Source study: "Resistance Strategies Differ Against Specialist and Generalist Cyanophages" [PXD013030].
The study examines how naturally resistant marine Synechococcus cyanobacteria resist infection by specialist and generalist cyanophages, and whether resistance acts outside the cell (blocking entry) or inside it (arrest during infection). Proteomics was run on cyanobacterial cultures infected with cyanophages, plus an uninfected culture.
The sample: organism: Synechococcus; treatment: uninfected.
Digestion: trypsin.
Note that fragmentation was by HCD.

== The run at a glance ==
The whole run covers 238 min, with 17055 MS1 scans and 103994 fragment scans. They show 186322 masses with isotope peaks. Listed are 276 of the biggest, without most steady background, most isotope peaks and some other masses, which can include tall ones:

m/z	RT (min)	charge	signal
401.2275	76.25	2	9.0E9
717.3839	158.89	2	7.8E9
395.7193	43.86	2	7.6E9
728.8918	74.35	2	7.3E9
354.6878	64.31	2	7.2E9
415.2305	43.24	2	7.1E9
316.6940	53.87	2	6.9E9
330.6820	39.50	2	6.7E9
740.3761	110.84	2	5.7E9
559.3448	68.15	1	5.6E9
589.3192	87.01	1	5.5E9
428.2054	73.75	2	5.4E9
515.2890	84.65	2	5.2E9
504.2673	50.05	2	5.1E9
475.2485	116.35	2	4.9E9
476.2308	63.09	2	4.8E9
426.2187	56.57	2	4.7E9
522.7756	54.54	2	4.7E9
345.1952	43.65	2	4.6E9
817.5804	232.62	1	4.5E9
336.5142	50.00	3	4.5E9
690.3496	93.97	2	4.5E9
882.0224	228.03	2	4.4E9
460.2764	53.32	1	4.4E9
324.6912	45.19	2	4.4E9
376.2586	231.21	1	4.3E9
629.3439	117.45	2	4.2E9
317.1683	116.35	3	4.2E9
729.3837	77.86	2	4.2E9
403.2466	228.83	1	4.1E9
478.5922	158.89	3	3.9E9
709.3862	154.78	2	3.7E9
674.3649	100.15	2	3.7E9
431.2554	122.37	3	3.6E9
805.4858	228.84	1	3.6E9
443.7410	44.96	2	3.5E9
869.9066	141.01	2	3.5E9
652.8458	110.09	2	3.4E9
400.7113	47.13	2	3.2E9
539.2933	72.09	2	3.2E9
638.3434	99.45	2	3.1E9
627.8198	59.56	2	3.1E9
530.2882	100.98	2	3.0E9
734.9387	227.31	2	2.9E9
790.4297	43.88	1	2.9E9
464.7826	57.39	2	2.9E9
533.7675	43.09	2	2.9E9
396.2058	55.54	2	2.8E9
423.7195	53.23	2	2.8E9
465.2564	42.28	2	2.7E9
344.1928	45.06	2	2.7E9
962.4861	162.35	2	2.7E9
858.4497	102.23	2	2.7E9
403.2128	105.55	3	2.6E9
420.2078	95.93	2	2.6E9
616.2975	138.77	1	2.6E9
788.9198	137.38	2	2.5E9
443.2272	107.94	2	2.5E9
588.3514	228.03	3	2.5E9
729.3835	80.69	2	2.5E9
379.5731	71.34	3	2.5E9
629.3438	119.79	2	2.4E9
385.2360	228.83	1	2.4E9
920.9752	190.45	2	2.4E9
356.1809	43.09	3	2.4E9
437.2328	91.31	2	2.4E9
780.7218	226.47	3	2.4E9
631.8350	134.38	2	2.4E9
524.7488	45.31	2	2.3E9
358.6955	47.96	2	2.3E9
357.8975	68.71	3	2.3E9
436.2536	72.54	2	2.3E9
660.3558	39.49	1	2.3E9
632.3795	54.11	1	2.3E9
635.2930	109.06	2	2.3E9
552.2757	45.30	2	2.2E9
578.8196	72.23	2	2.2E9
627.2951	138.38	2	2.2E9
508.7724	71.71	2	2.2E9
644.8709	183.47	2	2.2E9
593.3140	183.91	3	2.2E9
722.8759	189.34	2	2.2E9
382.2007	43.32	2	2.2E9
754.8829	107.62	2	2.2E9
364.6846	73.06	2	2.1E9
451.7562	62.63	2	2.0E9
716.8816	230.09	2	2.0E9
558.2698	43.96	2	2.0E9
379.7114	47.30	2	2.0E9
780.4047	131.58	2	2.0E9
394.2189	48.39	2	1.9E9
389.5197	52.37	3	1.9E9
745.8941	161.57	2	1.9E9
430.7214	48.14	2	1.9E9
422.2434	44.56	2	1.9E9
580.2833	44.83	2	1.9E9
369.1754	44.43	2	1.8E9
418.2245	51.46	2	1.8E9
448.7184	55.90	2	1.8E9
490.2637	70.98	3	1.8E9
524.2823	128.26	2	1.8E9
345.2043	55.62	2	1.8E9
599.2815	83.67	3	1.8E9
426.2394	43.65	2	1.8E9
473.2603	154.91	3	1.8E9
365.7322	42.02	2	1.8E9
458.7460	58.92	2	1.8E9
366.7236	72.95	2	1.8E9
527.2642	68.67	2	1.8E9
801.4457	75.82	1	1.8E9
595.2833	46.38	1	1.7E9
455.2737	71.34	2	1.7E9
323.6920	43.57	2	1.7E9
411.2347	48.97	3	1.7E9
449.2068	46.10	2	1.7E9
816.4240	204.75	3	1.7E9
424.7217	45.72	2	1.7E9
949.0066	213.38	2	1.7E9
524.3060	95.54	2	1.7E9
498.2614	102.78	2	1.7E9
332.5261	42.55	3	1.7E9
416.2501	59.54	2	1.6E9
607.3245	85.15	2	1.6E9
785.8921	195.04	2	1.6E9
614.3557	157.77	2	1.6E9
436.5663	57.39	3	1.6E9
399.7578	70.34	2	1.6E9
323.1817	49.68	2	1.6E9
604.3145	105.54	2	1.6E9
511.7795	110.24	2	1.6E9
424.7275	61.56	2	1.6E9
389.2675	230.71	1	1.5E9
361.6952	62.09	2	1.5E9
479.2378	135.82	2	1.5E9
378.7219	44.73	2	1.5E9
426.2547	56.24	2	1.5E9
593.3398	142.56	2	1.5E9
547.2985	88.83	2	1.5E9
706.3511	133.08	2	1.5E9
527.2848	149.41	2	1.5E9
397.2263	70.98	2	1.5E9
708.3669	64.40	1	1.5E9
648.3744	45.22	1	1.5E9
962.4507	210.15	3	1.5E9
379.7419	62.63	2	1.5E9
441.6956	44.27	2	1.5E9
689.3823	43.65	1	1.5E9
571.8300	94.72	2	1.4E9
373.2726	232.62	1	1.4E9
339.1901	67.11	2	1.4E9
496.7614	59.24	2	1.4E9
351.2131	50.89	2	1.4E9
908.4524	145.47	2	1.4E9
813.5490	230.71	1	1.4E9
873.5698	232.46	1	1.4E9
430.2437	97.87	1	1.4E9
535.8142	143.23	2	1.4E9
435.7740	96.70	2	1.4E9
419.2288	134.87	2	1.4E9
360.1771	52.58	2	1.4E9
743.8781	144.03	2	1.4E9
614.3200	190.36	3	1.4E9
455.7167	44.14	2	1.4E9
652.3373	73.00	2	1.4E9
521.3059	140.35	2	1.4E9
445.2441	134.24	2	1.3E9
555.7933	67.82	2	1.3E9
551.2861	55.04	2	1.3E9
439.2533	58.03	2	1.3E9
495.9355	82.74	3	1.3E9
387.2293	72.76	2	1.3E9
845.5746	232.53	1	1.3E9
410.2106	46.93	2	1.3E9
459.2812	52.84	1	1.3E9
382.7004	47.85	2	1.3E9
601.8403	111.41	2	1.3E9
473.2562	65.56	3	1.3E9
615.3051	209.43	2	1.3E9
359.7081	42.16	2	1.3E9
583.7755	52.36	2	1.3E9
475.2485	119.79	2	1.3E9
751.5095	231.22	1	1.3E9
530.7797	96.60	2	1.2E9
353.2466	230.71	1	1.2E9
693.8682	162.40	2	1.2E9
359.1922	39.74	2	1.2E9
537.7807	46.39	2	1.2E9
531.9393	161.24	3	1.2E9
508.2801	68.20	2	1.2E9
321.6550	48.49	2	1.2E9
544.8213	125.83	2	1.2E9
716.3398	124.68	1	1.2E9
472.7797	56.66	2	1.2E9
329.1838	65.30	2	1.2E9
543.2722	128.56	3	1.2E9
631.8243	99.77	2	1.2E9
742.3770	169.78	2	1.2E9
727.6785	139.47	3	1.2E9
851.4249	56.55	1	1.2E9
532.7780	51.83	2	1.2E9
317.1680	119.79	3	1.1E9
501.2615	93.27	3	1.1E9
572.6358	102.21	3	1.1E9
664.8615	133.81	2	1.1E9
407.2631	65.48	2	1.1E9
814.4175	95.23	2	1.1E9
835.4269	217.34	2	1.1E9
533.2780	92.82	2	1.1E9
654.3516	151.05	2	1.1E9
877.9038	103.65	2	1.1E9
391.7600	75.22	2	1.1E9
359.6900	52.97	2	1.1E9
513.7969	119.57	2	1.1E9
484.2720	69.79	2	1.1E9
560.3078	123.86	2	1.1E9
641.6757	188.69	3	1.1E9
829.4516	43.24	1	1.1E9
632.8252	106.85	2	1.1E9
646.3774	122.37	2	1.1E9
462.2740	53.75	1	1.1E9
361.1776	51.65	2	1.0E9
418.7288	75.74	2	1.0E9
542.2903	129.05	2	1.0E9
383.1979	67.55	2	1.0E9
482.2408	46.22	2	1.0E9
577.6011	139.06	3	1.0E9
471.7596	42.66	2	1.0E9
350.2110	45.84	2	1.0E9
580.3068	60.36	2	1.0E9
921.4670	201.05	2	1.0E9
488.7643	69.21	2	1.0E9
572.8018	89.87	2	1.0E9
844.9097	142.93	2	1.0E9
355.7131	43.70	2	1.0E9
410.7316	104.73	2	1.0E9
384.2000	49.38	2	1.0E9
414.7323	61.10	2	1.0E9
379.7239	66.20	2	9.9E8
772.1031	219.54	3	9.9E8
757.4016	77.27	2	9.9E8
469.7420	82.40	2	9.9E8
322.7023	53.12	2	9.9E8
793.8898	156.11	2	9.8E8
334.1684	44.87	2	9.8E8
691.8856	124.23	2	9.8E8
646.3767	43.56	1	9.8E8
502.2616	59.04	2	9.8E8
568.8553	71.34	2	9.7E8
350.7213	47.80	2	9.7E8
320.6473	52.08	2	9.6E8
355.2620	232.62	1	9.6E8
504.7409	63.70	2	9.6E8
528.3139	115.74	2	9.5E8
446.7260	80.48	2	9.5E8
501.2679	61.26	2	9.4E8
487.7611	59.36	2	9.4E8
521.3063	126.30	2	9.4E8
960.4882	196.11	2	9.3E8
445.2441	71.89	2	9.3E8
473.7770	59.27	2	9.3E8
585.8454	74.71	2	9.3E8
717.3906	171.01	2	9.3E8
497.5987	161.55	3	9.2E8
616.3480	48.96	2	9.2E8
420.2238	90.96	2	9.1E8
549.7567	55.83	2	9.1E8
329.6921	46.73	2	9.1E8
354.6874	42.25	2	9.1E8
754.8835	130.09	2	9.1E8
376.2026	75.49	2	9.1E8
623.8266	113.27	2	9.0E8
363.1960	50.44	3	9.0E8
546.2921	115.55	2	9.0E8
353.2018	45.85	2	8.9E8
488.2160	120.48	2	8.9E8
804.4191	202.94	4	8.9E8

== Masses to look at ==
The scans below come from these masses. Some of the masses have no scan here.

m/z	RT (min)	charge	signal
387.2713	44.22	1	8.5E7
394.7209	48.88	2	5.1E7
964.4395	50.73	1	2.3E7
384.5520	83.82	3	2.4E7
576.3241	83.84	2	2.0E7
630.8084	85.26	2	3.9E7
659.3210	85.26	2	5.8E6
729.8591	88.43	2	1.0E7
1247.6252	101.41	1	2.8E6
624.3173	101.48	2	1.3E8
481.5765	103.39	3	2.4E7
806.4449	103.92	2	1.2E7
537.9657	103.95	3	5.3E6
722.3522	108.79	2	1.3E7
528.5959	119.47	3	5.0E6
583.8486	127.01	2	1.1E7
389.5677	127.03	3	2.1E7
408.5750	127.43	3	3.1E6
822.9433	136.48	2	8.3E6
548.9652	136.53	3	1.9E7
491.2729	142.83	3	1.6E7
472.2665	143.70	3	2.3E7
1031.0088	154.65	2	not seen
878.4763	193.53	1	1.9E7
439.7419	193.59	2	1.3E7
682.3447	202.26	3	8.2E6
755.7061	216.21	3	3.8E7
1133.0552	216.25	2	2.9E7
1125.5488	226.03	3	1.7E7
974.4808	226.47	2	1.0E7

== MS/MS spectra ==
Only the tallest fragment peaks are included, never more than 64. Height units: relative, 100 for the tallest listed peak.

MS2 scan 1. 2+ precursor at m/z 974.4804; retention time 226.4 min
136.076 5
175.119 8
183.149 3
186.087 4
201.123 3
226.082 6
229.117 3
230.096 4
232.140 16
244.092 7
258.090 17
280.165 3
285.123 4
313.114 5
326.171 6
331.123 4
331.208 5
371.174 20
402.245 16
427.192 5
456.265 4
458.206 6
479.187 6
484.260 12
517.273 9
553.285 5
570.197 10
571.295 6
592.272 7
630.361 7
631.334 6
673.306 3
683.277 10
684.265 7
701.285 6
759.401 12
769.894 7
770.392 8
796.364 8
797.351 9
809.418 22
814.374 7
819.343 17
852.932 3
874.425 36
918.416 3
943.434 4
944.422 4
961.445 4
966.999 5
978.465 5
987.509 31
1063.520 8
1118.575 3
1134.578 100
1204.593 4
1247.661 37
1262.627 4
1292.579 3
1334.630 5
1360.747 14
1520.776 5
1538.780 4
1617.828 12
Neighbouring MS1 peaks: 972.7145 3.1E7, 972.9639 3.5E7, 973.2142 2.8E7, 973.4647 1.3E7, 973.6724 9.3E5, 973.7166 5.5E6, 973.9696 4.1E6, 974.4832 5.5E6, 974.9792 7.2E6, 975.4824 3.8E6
Suggested sequence: ENSPC[+57.0215]LIFIDEIDAVGR, near certain
Annotated peaks:
y1 175.119
ID-28 internal 201.123
b2-18 226.082
ID internal 229.117
PC[+57.0215]-28 internal 230.096
y2 232.140
b2 244.092
PC[+57.0215] internal 258.090
b3-18 313.114
b3 331.123
y3 331.208
PC[+57.0215]L internal 371.174
y4 402.245
SPC[+57.0215]L internal 458.206
PC[+57.0215]LI internal 484.260
y5 517.273
b5-18 570.197
y6 630.361
b6-18 683.277
b6-17 684.265
b6 701.285
y7 759.401
b7-18 796.364
b7-17 797.351
y14^2 809.418
b7 814.374
y15^2 852.932
y8 874.425
b8-18 943.434
b8-17 944.422
b8 961.445
y9 987.509
y10 1134.578
y11 1247.661
y12 1360.747
y13 1520.776
y14 1617.828

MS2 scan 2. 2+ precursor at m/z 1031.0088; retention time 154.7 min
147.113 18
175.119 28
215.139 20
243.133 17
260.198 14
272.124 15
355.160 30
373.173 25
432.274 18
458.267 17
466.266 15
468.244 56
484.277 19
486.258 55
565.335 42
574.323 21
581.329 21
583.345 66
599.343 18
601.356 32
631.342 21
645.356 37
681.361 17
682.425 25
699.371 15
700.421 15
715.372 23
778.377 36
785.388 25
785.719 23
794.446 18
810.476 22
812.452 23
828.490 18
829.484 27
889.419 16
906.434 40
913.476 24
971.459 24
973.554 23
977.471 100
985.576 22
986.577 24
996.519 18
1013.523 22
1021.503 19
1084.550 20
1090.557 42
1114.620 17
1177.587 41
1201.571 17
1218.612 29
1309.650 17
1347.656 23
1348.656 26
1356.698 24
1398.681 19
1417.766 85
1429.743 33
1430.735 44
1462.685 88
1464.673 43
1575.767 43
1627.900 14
Suggested sequence: AAETLIDEQIAQM[+15.9949]DQQLK, near certain
Annotated peaks:
y1 147.113
TL internal 215.139
y2 260.198
b3 272.124
b4-18 355.160
b4 373.173
b5-18 468.244
b5 486.258
b6-18 581.329
b6 599.343
y5 631.342
y6 778.377
y7-17 889.419
y7 906.434
y8-64 913.476
b9 971.459
y8 977.471
b10 1084.550
y9 1090.557
y10 1218.612
y11 1347.656
y11 iso1 1348.656
y12-64 1398.681
y12 1462.685
y13 1575.767

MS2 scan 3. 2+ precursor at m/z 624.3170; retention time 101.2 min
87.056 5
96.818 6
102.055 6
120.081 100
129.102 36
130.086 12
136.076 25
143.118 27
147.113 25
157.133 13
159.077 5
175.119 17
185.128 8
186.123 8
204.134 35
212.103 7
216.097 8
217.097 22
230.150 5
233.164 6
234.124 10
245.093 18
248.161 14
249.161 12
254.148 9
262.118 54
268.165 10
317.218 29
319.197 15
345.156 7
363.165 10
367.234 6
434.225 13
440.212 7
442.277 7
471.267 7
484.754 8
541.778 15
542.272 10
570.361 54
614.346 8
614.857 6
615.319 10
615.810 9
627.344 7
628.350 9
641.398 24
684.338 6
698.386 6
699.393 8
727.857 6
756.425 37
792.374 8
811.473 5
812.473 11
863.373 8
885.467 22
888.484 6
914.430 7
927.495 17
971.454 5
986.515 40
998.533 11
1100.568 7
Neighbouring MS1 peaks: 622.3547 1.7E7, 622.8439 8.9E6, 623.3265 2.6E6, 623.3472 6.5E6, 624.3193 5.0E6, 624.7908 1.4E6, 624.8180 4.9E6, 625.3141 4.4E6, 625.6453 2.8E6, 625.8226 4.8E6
Suggested sequence: FNTEDAPGVIGK, near certain
Annotated peaks:
immonium N 87.056
immonium E 102.055
immonium F 120.081
y1-18 129.102
y1-17 130.086
y1 147.113
y2-18 186.123
y2 204.134
NT internal 216.097
a2 234.124
b2-17 245.093
PGV internal 254.148
b2 262.118
y3 317.218
b3-18 345.156
b3 363.165
PGVI internal 367.234
y10-18^2 484.754
y11-18^2 541.778
y11-17^2 542.272
y6 570.361
y7 641.398
y8 756.425
y9 885.467
y10 986.515

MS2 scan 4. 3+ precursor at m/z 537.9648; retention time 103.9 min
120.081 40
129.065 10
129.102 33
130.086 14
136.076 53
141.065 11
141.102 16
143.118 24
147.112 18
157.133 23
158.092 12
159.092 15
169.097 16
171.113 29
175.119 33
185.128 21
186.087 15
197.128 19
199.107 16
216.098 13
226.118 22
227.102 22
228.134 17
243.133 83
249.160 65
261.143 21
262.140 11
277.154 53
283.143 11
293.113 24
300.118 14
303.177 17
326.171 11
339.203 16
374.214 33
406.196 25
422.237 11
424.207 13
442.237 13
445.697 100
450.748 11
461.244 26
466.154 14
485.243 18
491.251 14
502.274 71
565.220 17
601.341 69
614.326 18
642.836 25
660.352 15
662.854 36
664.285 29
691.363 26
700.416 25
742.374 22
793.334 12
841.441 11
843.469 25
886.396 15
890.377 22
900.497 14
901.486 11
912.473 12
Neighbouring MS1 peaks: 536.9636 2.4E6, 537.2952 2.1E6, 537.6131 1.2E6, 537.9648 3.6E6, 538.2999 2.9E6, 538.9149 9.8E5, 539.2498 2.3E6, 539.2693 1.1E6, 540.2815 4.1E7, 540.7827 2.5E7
Suggested sequence: VAPQITSSQVVQAGAR, very likely
Annotated peaks:
a2 143.118
y1-17 158.092
b2 171.113
y1 175.119
y3 303.177
PQI internal 339.203
y4 374.214
y5-17 485.243
y5 502.274
y6 601.341
y7 700.416
b9 912.473

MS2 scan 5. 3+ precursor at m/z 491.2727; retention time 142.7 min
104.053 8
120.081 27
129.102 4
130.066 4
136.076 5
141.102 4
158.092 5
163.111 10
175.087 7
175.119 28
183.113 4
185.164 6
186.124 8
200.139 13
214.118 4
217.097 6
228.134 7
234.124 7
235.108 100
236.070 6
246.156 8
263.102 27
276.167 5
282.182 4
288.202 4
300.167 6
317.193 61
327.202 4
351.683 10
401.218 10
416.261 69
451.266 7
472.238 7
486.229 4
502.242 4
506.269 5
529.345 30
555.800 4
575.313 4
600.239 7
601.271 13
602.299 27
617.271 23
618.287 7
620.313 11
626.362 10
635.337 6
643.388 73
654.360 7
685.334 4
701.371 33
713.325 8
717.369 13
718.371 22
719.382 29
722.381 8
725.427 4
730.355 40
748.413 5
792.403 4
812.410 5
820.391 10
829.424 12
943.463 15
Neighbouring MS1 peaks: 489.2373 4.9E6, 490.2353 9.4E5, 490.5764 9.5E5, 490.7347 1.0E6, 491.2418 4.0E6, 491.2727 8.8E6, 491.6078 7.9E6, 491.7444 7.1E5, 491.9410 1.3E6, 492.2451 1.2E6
Suggested sequence: [+57.0215]-MNKADLVNLVAAR, toss-up / MNK[+57.0215]ADLVNLVAAR, long shot
Positional isomers that this scan does not fully resolve.
Annotated peaks for the leading candidate:
immonium M 104.053
y1-17 158.092
y1 175.119
VN-28 internal 186.124
KA internal 200.139
VN internal 214.118
NL internal 228.134
y2 246.156
y3-17 300.167
y3 317.193
LVN internal 327.202
y4 416.261
b8^2 472.238
b4 502.242
y5 529.345
b5-17 600.239
b5 617.271
y6-17 626.362
y6 643.388
b6-17 713.325
y7-17 725.427
b6 730.355
b7 829.424
b8 943.463

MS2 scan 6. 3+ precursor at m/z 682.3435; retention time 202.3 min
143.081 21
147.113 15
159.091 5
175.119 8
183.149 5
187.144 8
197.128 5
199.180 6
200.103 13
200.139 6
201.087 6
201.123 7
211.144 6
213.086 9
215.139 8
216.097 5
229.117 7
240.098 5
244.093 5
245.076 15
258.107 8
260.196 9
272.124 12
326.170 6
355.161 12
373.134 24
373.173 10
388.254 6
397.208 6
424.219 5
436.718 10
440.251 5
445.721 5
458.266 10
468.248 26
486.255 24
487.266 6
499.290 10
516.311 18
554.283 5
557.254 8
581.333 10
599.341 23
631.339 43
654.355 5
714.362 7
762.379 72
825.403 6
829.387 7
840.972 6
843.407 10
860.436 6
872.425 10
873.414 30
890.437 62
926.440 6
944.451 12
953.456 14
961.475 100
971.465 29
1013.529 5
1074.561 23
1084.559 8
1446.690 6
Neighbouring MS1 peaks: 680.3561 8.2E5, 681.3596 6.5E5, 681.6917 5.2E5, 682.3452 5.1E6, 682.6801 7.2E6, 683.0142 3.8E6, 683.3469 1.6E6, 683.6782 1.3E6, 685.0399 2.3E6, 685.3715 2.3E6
Compared with scan 2, this peptide measures about 15.99 Da lighter. Recurring here: that scan's b4, b5, b6, b9, b10, y1, y2 and y5. Moved by the same mass: scan 2's y6 to 762.379, y7 to 890.437, y8 to 961.475, y9 to 1074.561, y12 to 1446.690.
Suggested sequence: AAETLIDEQIAQMDQQLK, near certain
Annotated peaks:
b2 143.081
y1 147.113
TL-28 internal 187.144
TL-18 internal 197.128
AQ internal 200.103
AE internal 201.087
ID-28 internal 201.123
TL internal 215.139
DQ-28 internal 216.097
ID internal 229.117
EQ-18 internal 240.098
DQ internal 244.093
DE internal 245.076
EQ internal 258.107
y2 260.196
b3 272.124
b4-18 355.161
DEQ internal 373.134
b4 373.173
y3 388.254
y7-18^2 436.718
y7^2 445.721
b5-18 468.248
b5 486.255
y4-17 499.290
y4 516.311
b6-18 581.333
b6 599.341
y5 631.339
b7 714.362
y6 762.379
b8-18 825.403
b8 843.407
y7-18 872.425
y7-17 873.414
y7 890.437
y8-17 944.451
b9-18 953.456
y8 961.475
b9 971.465
y9 1074.561
b10 1084.559
y12 1446.690

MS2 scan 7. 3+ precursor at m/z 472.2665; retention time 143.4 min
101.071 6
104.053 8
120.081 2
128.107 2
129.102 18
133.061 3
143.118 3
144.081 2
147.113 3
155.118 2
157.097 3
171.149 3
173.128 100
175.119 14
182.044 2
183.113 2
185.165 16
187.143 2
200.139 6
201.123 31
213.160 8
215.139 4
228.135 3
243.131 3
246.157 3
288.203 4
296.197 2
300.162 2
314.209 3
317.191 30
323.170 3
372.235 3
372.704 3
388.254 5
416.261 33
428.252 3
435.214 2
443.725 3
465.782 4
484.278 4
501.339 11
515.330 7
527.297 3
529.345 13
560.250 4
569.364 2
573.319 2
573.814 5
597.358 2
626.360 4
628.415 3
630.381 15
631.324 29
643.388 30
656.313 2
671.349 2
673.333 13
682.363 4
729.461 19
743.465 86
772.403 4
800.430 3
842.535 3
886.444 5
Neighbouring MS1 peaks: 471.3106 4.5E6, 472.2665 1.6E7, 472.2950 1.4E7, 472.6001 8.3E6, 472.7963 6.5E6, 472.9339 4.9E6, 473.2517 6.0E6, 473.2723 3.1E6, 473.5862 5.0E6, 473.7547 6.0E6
Suggested sequence: MNKADLVNLVAAR, near certain
Annotated peaks:
immonium M 104.053
y1 175.119
y2 246.157
y3 317.191
y4 416.261
KADL internal 428.252
b8-17^2 435.214
b8^2 443.725
y5 529.345
b5 560.250
y6-17 626.360
y6 643.388
b6-17 656.313
b6 673.333
b7 772.403
b8 886.444
Further peaks fit a co-eluting peptide: TVLELAGIK (2+, m/z 472.29): y1 147.113, b2 201.123, b3 314.209, y4 388.254, y5 501.339, y6 630.381, y7 743.465, y8 842.535

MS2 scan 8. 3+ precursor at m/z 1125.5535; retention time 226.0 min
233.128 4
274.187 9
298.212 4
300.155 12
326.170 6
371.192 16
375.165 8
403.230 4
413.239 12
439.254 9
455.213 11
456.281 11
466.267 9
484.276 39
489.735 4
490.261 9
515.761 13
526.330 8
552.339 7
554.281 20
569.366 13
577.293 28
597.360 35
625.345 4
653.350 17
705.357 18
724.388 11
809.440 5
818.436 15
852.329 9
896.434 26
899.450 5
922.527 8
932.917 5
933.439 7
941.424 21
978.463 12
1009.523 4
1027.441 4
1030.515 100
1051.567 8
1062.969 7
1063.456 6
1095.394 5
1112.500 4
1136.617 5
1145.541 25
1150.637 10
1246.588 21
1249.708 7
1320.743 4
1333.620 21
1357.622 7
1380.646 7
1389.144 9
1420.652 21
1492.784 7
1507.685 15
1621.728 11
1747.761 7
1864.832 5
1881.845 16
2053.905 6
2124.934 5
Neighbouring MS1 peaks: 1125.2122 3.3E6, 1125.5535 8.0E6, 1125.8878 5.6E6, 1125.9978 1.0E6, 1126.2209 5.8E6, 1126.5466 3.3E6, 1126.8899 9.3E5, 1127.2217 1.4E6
Suggested sequence: ALADLLPDIEVVAGDPYNSSSTDPDLQSSEVR selected as M+1, near certain
Annotated peaks:
y2 274.187
LAD internal 300.155
LPD internal 326.170
b4 371.192
PYN internal 375.165
y3 403.230
LADL internal 413.239
DLLP internal 439.254
PDIE internal 455.213
a5 456.281
b5-18 466.267
b5 484.276
y4 490.261
y9^2 515.761
PDIEV internal 554.281
a6 569.366
y5 577.293
b6 597.360
PDIEVV internal 653.350
y6 705.357
b8 809.440
y7 818.436
b9 922.527
y17-17^2 932.917
y17^2 941.424
y19^2 1027.441
y9 1030.515
b10 1051.567
y20^2 1062.969
y21^2 1112.500
y10 1145.541
b11 1150.637
y11 1246.588
b12 1249.708
b13 1320.743
y12 1333.620
y26^2 1389.144
y13 1420.652
b15 1492.784
y14 1507.685
y15 1621.728
y17-17 1864.832
y17 1881.845
y19 2053.905
y20 2124.934

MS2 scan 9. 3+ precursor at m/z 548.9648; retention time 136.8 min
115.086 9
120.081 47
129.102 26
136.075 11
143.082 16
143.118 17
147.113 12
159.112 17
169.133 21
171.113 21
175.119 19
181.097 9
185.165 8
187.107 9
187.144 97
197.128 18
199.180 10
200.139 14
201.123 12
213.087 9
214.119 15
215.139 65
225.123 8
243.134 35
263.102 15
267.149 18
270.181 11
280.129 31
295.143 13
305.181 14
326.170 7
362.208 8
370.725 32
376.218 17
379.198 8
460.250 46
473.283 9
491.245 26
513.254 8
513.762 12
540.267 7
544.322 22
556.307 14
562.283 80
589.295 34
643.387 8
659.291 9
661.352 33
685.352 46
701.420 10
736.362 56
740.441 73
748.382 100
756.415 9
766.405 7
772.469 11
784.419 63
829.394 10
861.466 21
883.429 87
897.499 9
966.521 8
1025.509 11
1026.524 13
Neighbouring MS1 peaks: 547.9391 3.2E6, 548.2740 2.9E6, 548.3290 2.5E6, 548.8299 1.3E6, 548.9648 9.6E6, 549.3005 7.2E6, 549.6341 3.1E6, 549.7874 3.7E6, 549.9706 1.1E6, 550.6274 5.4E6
Suggested sequence: AKADGLEVLSVADASAK, near certain
Annotated peaks:
y1-18 129.102
y1 147.113
b2 200.139
y2-17 201.123
y3 305.181
y4 376.218
y5 491.245
b6 556.307
y6 562.283
y7 661.352
b7 685.352
y8 748.382
b8-18 766.405
b8 784.419
y9 861.466
b9 897.499
b10-18 966.521

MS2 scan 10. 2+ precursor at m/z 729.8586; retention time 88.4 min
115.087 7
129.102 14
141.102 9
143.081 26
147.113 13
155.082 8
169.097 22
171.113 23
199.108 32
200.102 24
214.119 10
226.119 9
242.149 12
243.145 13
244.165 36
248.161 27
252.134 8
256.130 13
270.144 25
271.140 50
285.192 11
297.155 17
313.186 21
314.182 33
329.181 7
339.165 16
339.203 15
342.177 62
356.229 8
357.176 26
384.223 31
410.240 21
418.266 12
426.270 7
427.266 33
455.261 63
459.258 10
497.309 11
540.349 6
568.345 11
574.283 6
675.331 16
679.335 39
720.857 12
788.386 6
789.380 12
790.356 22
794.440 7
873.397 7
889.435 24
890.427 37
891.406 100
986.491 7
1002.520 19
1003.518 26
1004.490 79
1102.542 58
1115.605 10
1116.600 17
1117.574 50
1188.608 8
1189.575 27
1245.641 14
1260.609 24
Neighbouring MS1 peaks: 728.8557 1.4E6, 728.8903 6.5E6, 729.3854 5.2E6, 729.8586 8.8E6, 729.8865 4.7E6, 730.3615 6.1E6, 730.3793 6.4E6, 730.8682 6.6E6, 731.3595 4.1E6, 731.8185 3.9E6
Suggested sequence: none found

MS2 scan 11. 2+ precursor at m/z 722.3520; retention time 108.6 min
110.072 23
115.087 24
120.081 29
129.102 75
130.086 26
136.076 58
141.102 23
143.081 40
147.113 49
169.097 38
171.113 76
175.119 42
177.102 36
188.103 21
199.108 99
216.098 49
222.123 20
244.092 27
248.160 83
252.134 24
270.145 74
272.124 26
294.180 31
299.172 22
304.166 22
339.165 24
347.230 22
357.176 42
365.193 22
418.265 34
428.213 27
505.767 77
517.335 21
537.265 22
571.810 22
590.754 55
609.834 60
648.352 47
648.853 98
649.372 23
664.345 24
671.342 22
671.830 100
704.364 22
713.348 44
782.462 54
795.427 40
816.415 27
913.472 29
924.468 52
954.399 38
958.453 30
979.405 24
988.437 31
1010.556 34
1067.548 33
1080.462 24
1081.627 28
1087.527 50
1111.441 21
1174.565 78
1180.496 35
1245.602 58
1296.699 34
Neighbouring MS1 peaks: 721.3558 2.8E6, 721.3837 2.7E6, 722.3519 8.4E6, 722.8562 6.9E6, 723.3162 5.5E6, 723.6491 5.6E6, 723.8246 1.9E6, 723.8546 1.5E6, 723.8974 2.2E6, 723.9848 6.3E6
Suggested sequence: TPASYEYN[+0.9840]VAVTK, near certain
Annotated peaks:
y1-18 129.102
y1-17 130.086
immonium Y 136.076
PA-28 internal 141.102
y1 147.113
PA internal 169.097
a2 171.113
b2 199.108
y2 248.160
b3-18 252.134
b3 270.145
b4-18 339.165
y3 347.230
b4 357.176
y4 418.265
y5 517.335
y12^2 671.830
precursor-18^2 713.348
y7 795.427
y8 924.468
b10-17 1080.462
y9 1087.527
y10 1174.565
y11 1245.602

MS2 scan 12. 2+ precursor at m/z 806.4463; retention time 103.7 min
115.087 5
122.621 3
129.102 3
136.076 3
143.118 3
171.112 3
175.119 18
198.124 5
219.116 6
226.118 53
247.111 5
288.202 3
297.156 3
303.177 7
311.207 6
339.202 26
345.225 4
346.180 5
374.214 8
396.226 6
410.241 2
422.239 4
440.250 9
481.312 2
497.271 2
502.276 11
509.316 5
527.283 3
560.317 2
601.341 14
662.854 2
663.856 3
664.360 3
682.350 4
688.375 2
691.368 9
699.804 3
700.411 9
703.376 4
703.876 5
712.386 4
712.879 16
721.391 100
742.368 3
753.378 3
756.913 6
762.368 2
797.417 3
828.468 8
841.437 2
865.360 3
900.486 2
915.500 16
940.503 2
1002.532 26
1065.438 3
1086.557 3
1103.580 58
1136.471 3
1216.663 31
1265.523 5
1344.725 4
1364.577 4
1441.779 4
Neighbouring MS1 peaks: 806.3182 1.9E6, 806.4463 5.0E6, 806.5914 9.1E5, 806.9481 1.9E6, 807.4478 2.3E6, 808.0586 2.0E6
The same neutral mass as scan 4, at another charge and at about the same time. The peaks in common include scan 4's b2, y1, y3, y4, y5, y6 and y7.
Suggested sequence: VAPQITSSQVVQAGAR, near certain
Annotated peaks:
a2 143.118
b2 171.112
y1 175.119
PQ-28 internal 198.124
PQ internal 226.118
APQ internal 297.156
y3 303.177
PQI internal 339.202
y4 374.214
b4 396.226
APQI internal 410.241
PQIT internal 440.250
y5 502.276
PQITS internal 527.283
y6 601.341
y13-18^2 663.856
y13-18^2 iso1 664.360
y7 700.411
y14-18^2 712.386
y14-17^2 712.879
y14^2 721.391
y15^2 756.913
y8 828.468
y9 915.500
y10 1002.532
y11-17 1086.557
y11 1103.580
y12 1216.663
y13 1344.725
y14 1441.779

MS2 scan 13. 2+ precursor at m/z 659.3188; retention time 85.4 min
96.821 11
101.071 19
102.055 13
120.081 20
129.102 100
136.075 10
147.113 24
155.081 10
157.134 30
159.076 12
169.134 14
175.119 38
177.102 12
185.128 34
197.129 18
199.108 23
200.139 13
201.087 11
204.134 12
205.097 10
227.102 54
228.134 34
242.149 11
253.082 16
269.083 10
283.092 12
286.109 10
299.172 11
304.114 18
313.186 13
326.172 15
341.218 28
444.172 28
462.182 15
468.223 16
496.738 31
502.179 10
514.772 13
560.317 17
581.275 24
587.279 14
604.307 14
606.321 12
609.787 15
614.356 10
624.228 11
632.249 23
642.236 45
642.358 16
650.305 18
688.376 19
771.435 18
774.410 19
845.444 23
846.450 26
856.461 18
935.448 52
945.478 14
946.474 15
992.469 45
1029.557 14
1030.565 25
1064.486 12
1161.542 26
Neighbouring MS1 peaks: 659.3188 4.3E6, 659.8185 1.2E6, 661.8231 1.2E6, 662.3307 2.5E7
Suggested sequence: [+57.0215]-VPEPEFEGQTK, long shot / VPEPE[+57.0215]FEGQTK, long shot / VPEPEFE[+57.0215]GQTK, long shot
Positional isomers that this scan does not fully resolve.
Annotated peaks for the leading candidate:
immonium Q 101.071
immonium E 102.055
immonium F 120.081
a1 129.102
y1 147.113
y8^2 468.223
y10^2 581.275
y8 935.448
y9 1064.486
y10 1161.542

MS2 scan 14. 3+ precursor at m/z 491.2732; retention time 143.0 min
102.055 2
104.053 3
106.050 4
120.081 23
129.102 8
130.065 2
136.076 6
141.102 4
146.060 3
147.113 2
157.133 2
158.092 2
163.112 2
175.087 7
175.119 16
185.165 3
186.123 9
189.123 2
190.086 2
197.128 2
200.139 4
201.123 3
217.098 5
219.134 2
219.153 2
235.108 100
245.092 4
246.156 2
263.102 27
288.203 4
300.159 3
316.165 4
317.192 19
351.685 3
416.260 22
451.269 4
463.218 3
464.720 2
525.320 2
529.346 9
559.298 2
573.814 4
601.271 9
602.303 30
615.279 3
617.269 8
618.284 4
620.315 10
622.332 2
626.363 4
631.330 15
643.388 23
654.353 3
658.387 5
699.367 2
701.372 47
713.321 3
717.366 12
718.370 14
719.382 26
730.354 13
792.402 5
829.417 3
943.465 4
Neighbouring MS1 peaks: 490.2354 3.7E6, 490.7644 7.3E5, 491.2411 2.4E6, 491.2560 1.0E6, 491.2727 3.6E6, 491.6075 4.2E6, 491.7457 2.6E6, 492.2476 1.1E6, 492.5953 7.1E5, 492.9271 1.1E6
Compared with scan 7, the neutral mass is about 57.02 Da heavier. Recurring here: that scan's y1, y2, y3, y4, y5 and y6. Moved by the same mass: that scan's b5 to 617.269, b6 to 730.354, b7 to 829.417, b8 to 943.465.
Suggested sequence: [+57.0215]-MNKADLVNLVAAR, toss-up / MNK[+57.0215]ADLVNLVAAR, long shot
Positional isomers that this scan does not fully resolve.
Annotated peaks for the leading candidate:
immonium M 104.053
y1-17 158.092
y1 175.119
y2 246.156
y3 317.192
y4 416.260
y5 529.346
b5 617.269
y6-17 626.363
y6 643.388
b6-17 713.321
b6 730.354
b7 829.417
b8 943.465

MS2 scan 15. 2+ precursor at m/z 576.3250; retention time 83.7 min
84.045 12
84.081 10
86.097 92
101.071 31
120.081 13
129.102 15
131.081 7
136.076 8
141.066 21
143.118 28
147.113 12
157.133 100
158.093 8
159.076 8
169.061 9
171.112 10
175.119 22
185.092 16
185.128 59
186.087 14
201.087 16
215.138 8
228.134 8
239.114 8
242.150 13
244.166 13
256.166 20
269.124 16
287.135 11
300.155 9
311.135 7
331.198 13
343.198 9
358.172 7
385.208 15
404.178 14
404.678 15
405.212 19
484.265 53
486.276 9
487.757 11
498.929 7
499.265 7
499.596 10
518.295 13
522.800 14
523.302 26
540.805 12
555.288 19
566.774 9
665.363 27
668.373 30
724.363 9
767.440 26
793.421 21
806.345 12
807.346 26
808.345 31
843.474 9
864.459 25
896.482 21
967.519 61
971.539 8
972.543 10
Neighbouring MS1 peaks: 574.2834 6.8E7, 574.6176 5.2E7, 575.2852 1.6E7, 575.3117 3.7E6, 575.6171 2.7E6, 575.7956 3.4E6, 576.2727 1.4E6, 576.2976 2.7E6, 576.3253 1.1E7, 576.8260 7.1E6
Suggested sequence: AIAEVLSHSPK, near certain
Annotated peaks:
immonium E-18 84.045
immonium K-17 84.081
immonium L/I 86.097
y1-18 129.102
y1 147.113
a2 157.133
SP internal 185.092
b2 185.128
AE internal 201.087
y2 244.166
b3 256.166
AEV internal 300.155
y3 331.198
b4 385.208
y9^2 484.265
y10^2 540.805
y5 555.288
y6 668.373
y7 767.440
y8 896.482
y9 967.519

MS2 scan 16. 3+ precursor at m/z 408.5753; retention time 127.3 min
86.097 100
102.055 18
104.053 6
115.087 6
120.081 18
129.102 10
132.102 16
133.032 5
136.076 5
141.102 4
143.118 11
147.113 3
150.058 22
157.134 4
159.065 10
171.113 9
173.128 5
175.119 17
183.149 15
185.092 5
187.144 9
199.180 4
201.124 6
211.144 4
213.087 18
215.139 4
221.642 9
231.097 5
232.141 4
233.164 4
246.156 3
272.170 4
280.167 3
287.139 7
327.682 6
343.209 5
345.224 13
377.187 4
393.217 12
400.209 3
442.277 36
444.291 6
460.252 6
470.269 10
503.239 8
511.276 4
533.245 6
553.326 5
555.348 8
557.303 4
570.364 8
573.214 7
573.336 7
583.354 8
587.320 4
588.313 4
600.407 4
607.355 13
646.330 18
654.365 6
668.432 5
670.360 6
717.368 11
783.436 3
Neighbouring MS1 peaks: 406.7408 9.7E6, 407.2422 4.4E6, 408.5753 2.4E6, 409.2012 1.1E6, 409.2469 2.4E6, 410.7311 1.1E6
Suggested sequence: none found

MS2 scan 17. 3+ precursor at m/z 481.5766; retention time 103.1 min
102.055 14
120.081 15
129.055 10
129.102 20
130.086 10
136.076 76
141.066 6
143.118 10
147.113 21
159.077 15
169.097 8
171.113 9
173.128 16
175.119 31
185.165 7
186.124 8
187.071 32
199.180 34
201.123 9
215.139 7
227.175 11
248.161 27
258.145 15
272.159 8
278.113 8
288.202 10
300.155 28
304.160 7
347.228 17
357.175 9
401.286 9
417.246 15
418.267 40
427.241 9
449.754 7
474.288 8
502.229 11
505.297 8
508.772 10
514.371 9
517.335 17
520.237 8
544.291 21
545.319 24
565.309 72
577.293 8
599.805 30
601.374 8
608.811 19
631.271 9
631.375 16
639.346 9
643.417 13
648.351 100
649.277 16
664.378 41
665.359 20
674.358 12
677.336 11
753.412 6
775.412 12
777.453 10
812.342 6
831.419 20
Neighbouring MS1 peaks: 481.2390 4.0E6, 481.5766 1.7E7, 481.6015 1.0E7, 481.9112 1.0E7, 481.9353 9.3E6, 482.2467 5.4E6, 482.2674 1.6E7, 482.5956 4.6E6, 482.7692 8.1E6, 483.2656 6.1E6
Compared with scan 11, this peptide measures about 0.98 Da lighter. Recurring here: scan 11's b4, y1, y2, y3, y4 and y5.
Suggested sequence: TPASYEYNVAVTK, near certain
Annotated peaks:
immonium E 102.055
y1-18 129.102
y1-17 130.086
immonium Y 136.076
y1 147.113
a2 171.113
y4-17^2 201.123
y2 248.161
AVT internal 272.159
y3 347.228
b4 357.175
y4 418.267
b5-18 502.229
y5 517.335
b5 520.237
b6-18 631.271
y6 631.375
b6 649.277
b7 812.342

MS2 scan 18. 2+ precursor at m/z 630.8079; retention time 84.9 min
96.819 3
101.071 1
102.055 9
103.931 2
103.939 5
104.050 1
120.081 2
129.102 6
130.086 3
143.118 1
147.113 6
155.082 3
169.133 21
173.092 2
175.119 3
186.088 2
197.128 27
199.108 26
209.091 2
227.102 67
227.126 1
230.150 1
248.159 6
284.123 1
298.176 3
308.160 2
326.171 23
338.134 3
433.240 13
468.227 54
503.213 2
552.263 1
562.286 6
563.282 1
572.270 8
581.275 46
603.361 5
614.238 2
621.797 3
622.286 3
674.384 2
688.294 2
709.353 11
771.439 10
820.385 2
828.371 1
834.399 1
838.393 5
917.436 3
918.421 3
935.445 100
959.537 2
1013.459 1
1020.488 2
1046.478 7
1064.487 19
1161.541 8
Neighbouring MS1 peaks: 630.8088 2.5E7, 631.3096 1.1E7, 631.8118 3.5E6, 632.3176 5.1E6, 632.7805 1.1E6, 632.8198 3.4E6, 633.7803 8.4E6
Suggested sequence: VPEPEFEGQTK, near certain
Annotated peaks:
immonium Q 101.071
immonium E 102.055
immonium F 120.081
y1-18 129.102
y1-17 130.086
y1 147.113
a2 169.133
GQ internal 186.088
b2 197.128
PE-28 internal 199.108
PE-18 internal 209.091
PE internal 227.102
y2-18 230.150
y2 248.159
a3 298.176
b3-18 308.160
b3 326.171
y4 433.240
y8^2 468.227
EPEF internal 503.213
b5 552.263
y5 562.286
y10-18^2 572.270
y10^2 581.275
precursor-18^2 621.797
PEFEGQ internal 688.294
y6 709.353
y7-18 820.385
b7 828.371
y7 838.393
y8-18 917.436
y8-17 918.421
y8 935.445
b9 1013.459
y9-18 1046.478
y9 1064.487
y10 1161.541

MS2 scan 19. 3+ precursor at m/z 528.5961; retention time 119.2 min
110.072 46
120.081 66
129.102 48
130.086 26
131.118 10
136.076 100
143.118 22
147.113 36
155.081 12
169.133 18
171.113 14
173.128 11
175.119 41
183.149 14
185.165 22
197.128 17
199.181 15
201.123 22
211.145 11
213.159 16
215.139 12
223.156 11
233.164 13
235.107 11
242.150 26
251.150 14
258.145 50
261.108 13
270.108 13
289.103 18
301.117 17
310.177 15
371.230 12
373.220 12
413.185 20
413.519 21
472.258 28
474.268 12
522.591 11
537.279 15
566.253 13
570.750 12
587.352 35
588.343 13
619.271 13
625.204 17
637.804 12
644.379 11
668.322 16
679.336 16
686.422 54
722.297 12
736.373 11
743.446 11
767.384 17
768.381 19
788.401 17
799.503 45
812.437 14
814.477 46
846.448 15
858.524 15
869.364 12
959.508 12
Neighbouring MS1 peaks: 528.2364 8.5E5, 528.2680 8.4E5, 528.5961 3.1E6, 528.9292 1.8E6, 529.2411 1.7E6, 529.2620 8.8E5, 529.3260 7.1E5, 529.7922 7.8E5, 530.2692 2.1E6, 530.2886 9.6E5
Suggested sequence: HLEGELHSLEEYK, near certain
Annotated peaks:
immonium H 110.072
y1-18 129.102
y1-17 130.086
immonium Y 136.076
y1 147.113
a2 223.156
b2 251.150
y2 310.177
precursor-18^3 522.591
b5 566.253
b11^2 637.804
b6 679.336
y6 768.381

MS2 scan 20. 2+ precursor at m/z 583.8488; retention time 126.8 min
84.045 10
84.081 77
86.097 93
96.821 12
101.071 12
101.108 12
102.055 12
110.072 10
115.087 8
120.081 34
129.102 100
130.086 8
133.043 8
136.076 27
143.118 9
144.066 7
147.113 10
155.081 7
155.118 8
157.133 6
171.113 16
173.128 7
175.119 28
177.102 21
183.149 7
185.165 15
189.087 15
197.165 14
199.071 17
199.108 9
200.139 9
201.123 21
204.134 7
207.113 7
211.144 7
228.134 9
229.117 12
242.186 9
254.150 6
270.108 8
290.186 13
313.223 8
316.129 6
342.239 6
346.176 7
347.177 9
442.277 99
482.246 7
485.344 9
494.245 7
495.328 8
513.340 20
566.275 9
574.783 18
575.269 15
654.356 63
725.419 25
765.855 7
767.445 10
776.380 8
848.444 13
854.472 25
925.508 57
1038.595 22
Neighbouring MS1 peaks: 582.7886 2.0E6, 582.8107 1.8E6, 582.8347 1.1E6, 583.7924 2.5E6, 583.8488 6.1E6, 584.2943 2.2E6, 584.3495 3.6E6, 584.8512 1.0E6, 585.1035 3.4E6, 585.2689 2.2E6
Suggested sequence: KLASLPDPLGR, near certain
Annotated peaks:
immonium K-17 84.081
immonium L/I 86.097
a1 101.108
LG-28 internal 143.118
LG internal 171.113
SL-28 internal 173.128
y1 175.119
LP-28 internal 183.149
SL internal 201.123
LP internal 211.144
b2 242.186
b3 313.223
y4 442.277
a5 485.344
b5-18 495.328
b5 513.340
y6 654.356
b7 725.419
y7 767.445
y8 854.472
y9 925.508
y10 1038.595

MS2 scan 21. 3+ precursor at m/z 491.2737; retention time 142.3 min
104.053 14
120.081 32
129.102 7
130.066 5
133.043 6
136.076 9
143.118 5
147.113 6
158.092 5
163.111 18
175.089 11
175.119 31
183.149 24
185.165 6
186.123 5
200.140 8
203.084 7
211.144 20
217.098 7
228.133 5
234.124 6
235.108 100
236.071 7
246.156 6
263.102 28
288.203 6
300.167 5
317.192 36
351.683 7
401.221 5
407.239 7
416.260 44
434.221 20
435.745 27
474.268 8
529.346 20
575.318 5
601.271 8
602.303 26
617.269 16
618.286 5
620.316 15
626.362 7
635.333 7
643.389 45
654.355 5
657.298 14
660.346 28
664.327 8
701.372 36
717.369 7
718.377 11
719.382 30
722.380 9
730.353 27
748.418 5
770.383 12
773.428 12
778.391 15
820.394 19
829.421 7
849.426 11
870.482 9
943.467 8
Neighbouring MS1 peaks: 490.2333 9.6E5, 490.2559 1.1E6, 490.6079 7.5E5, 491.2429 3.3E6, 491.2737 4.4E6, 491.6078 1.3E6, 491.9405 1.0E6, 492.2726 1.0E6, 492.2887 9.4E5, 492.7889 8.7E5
Suggested sequence: [+57.0215]-MNKADLVNLVAAR, toss-up / MNK[+57.0215]ADLVNLVAAR, long shot / MNKAD[+57.0215]LVNLVAAR, long shot
Positional isomers that this scan does not fully resolve.
Annotated peaks for the leading candidate:
immonium M 104.053
y1-17 158.092
y1 175.119
y2 246.156
y3-17 300.167
y3 317.192
y4 416.260
y5 529.346
b5 617.269
y6-17 626.362
y6 643.389
b6 730.353
b7 829.421
b8 943.467

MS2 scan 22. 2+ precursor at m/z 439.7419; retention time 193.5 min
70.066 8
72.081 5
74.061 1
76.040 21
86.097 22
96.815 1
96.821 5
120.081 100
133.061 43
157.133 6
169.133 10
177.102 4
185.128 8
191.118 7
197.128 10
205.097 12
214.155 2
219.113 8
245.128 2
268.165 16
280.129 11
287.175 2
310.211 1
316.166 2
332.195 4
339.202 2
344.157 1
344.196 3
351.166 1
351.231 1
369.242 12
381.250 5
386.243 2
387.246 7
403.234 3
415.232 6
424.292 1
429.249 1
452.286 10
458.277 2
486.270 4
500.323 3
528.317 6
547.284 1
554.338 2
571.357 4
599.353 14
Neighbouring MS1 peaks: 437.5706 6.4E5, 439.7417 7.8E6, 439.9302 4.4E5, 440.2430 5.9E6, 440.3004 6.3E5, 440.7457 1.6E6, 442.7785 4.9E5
Suggested sequence: LAFPVAFGG, near certain
Annotated peaks:
immonium P 70.066
immonium V 72.081
y1 76.040
immonium L/I 86.097
immonium F 120.081
y2 133.061
a2 157.133
PV-28 internal 169.133
FG-28 internal 177.102
b2 185.128
AF-28 internal 191.118
PV internal 197.128
FG internal 205.097
AF internal 219.113
FP internal 245.128
PVA internal 268.165
y3 280.129
AFP internal 316.166
b3 332.195
FPV internal 344.196
y4 351.166
AFPV internal 415.232
b4 429.249
a5 500.323
b5 528.317
y6 547.284
a6 571.357
b6 599.353

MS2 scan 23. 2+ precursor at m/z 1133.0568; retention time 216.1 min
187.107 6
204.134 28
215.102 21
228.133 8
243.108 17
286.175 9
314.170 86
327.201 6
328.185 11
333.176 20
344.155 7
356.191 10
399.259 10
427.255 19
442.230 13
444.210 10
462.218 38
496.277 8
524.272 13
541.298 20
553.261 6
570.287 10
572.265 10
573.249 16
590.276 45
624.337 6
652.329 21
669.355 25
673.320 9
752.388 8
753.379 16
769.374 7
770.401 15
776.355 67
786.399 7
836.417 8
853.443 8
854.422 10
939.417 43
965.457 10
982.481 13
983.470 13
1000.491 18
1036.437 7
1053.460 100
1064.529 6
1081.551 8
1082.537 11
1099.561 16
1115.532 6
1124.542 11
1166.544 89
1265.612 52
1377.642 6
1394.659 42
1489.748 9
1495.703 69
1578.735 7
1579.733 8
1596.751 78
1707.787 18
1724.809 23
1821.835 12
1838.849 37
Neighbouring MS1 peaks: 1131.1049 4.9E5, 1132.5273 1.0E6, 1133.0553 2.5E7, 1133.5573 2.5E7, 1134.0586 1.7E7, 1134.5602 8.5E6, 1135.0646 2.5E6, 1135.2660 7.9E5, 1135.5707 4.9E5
Suggested sequence: VDVLNQTTEVINYWQEEGK, near certain
Annotated peaks:
a2 187.107
y2 204.134
b2 215.102
LN internal 228.133
NQ internal 243.108
a3 286.175
b3 314.170
VLN internal 327.201
DVL internal 328.185
y3 333.176
NQT internal 344.155
LNQ internal 356.191
a4 399.259
b4 427.255
DVLN internal 442.230
y4-18 444.210
y4 462.218
b5-17 524.272
b5 541.298
y5-18 572.265
y5-17 573.249
y5 590.276
b6-17 652.329
b6 669.355
b7-18 752.388
b7-17 753.379
b7 770.401
y6 776.355
b8-18 853.443
b8-17 854.422
y7 939.417
b9-18 982.481
b9-17 983.470
b9 1000.491
y8-17 1036.437
y8 1053.460
b10-18 1081.551
b10-17 1082.537
b10 1099.561
precursor-17^2 1124.542
y9 1166.544
y10 1265.612
y11 1394.659
b13 1489.748
y12 1495.703
y13-18 1578.735
y13-17 1579.733
y13 1596.751
y14-17 1707.787
y14 1724.809
y15-17 1821.835
y15 1838.849

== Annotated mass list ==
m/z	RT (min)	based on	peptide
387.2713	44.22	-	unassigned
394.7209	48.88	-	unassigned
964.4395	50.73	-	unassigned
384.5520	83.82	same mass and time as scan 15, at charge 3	AIAEVLSHSPK
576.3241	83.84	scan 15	AIAEVLSHSPK
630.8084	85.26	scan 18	VPEPEFEGQTK
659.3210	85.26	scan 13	[+57.0215]-VPEPEFEGQTK (only a guess)
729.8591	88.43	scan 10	unassigned
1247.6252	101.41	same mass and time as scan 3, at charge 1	FNTEDAPGVIGK
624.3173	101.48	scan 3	FNTEDAPGVIGK
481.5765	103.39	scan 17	TPASYEYNVAVTK
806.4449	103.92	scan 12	VAPQITSSQVVQAGAR
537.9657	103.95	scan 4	VAPQITSSQVVQAGAR
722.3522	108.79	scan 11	TPASYEYN[+0.9840]VAVTK
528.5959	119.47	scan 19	HLEGELHSLEEYK
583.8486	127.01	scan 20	KLASLPDPLGR
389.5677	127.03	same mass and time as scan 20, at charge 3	KLASLPDPLGR
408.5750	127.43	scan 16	unassigned
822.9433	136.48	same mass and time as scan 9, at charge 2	AKADGLEVLSVADASAK
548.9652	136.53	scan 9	AKADGLEVLSVADASAK
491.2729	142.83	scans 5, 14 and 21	[+57.0215]-MNKADLVNLVAAR (uncertain)
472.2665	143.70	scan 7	MNKADLVNLVAAR
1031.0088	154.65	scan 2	AAETLIDEQIAQM[+15.9949]DQQLK
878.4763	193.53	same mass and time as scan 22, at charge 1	LAFPVAFGG
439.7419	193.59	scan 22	LAFPVAFGG
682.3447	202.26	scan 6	AAETLIDEQIAQMDQQLK
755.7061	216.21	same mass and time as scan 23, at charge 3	VDVLNQTTEVINYWQEEGK
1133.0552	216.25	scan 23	VDVLNQTTEVINYWQEEGK
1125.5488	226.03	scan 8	ALADLLPDIEVVAGDPYNSSSTDPDLQSSEVR selected as M+1
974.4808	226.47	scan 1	ENSPC[+57.0215]LIFIDEIDAVGR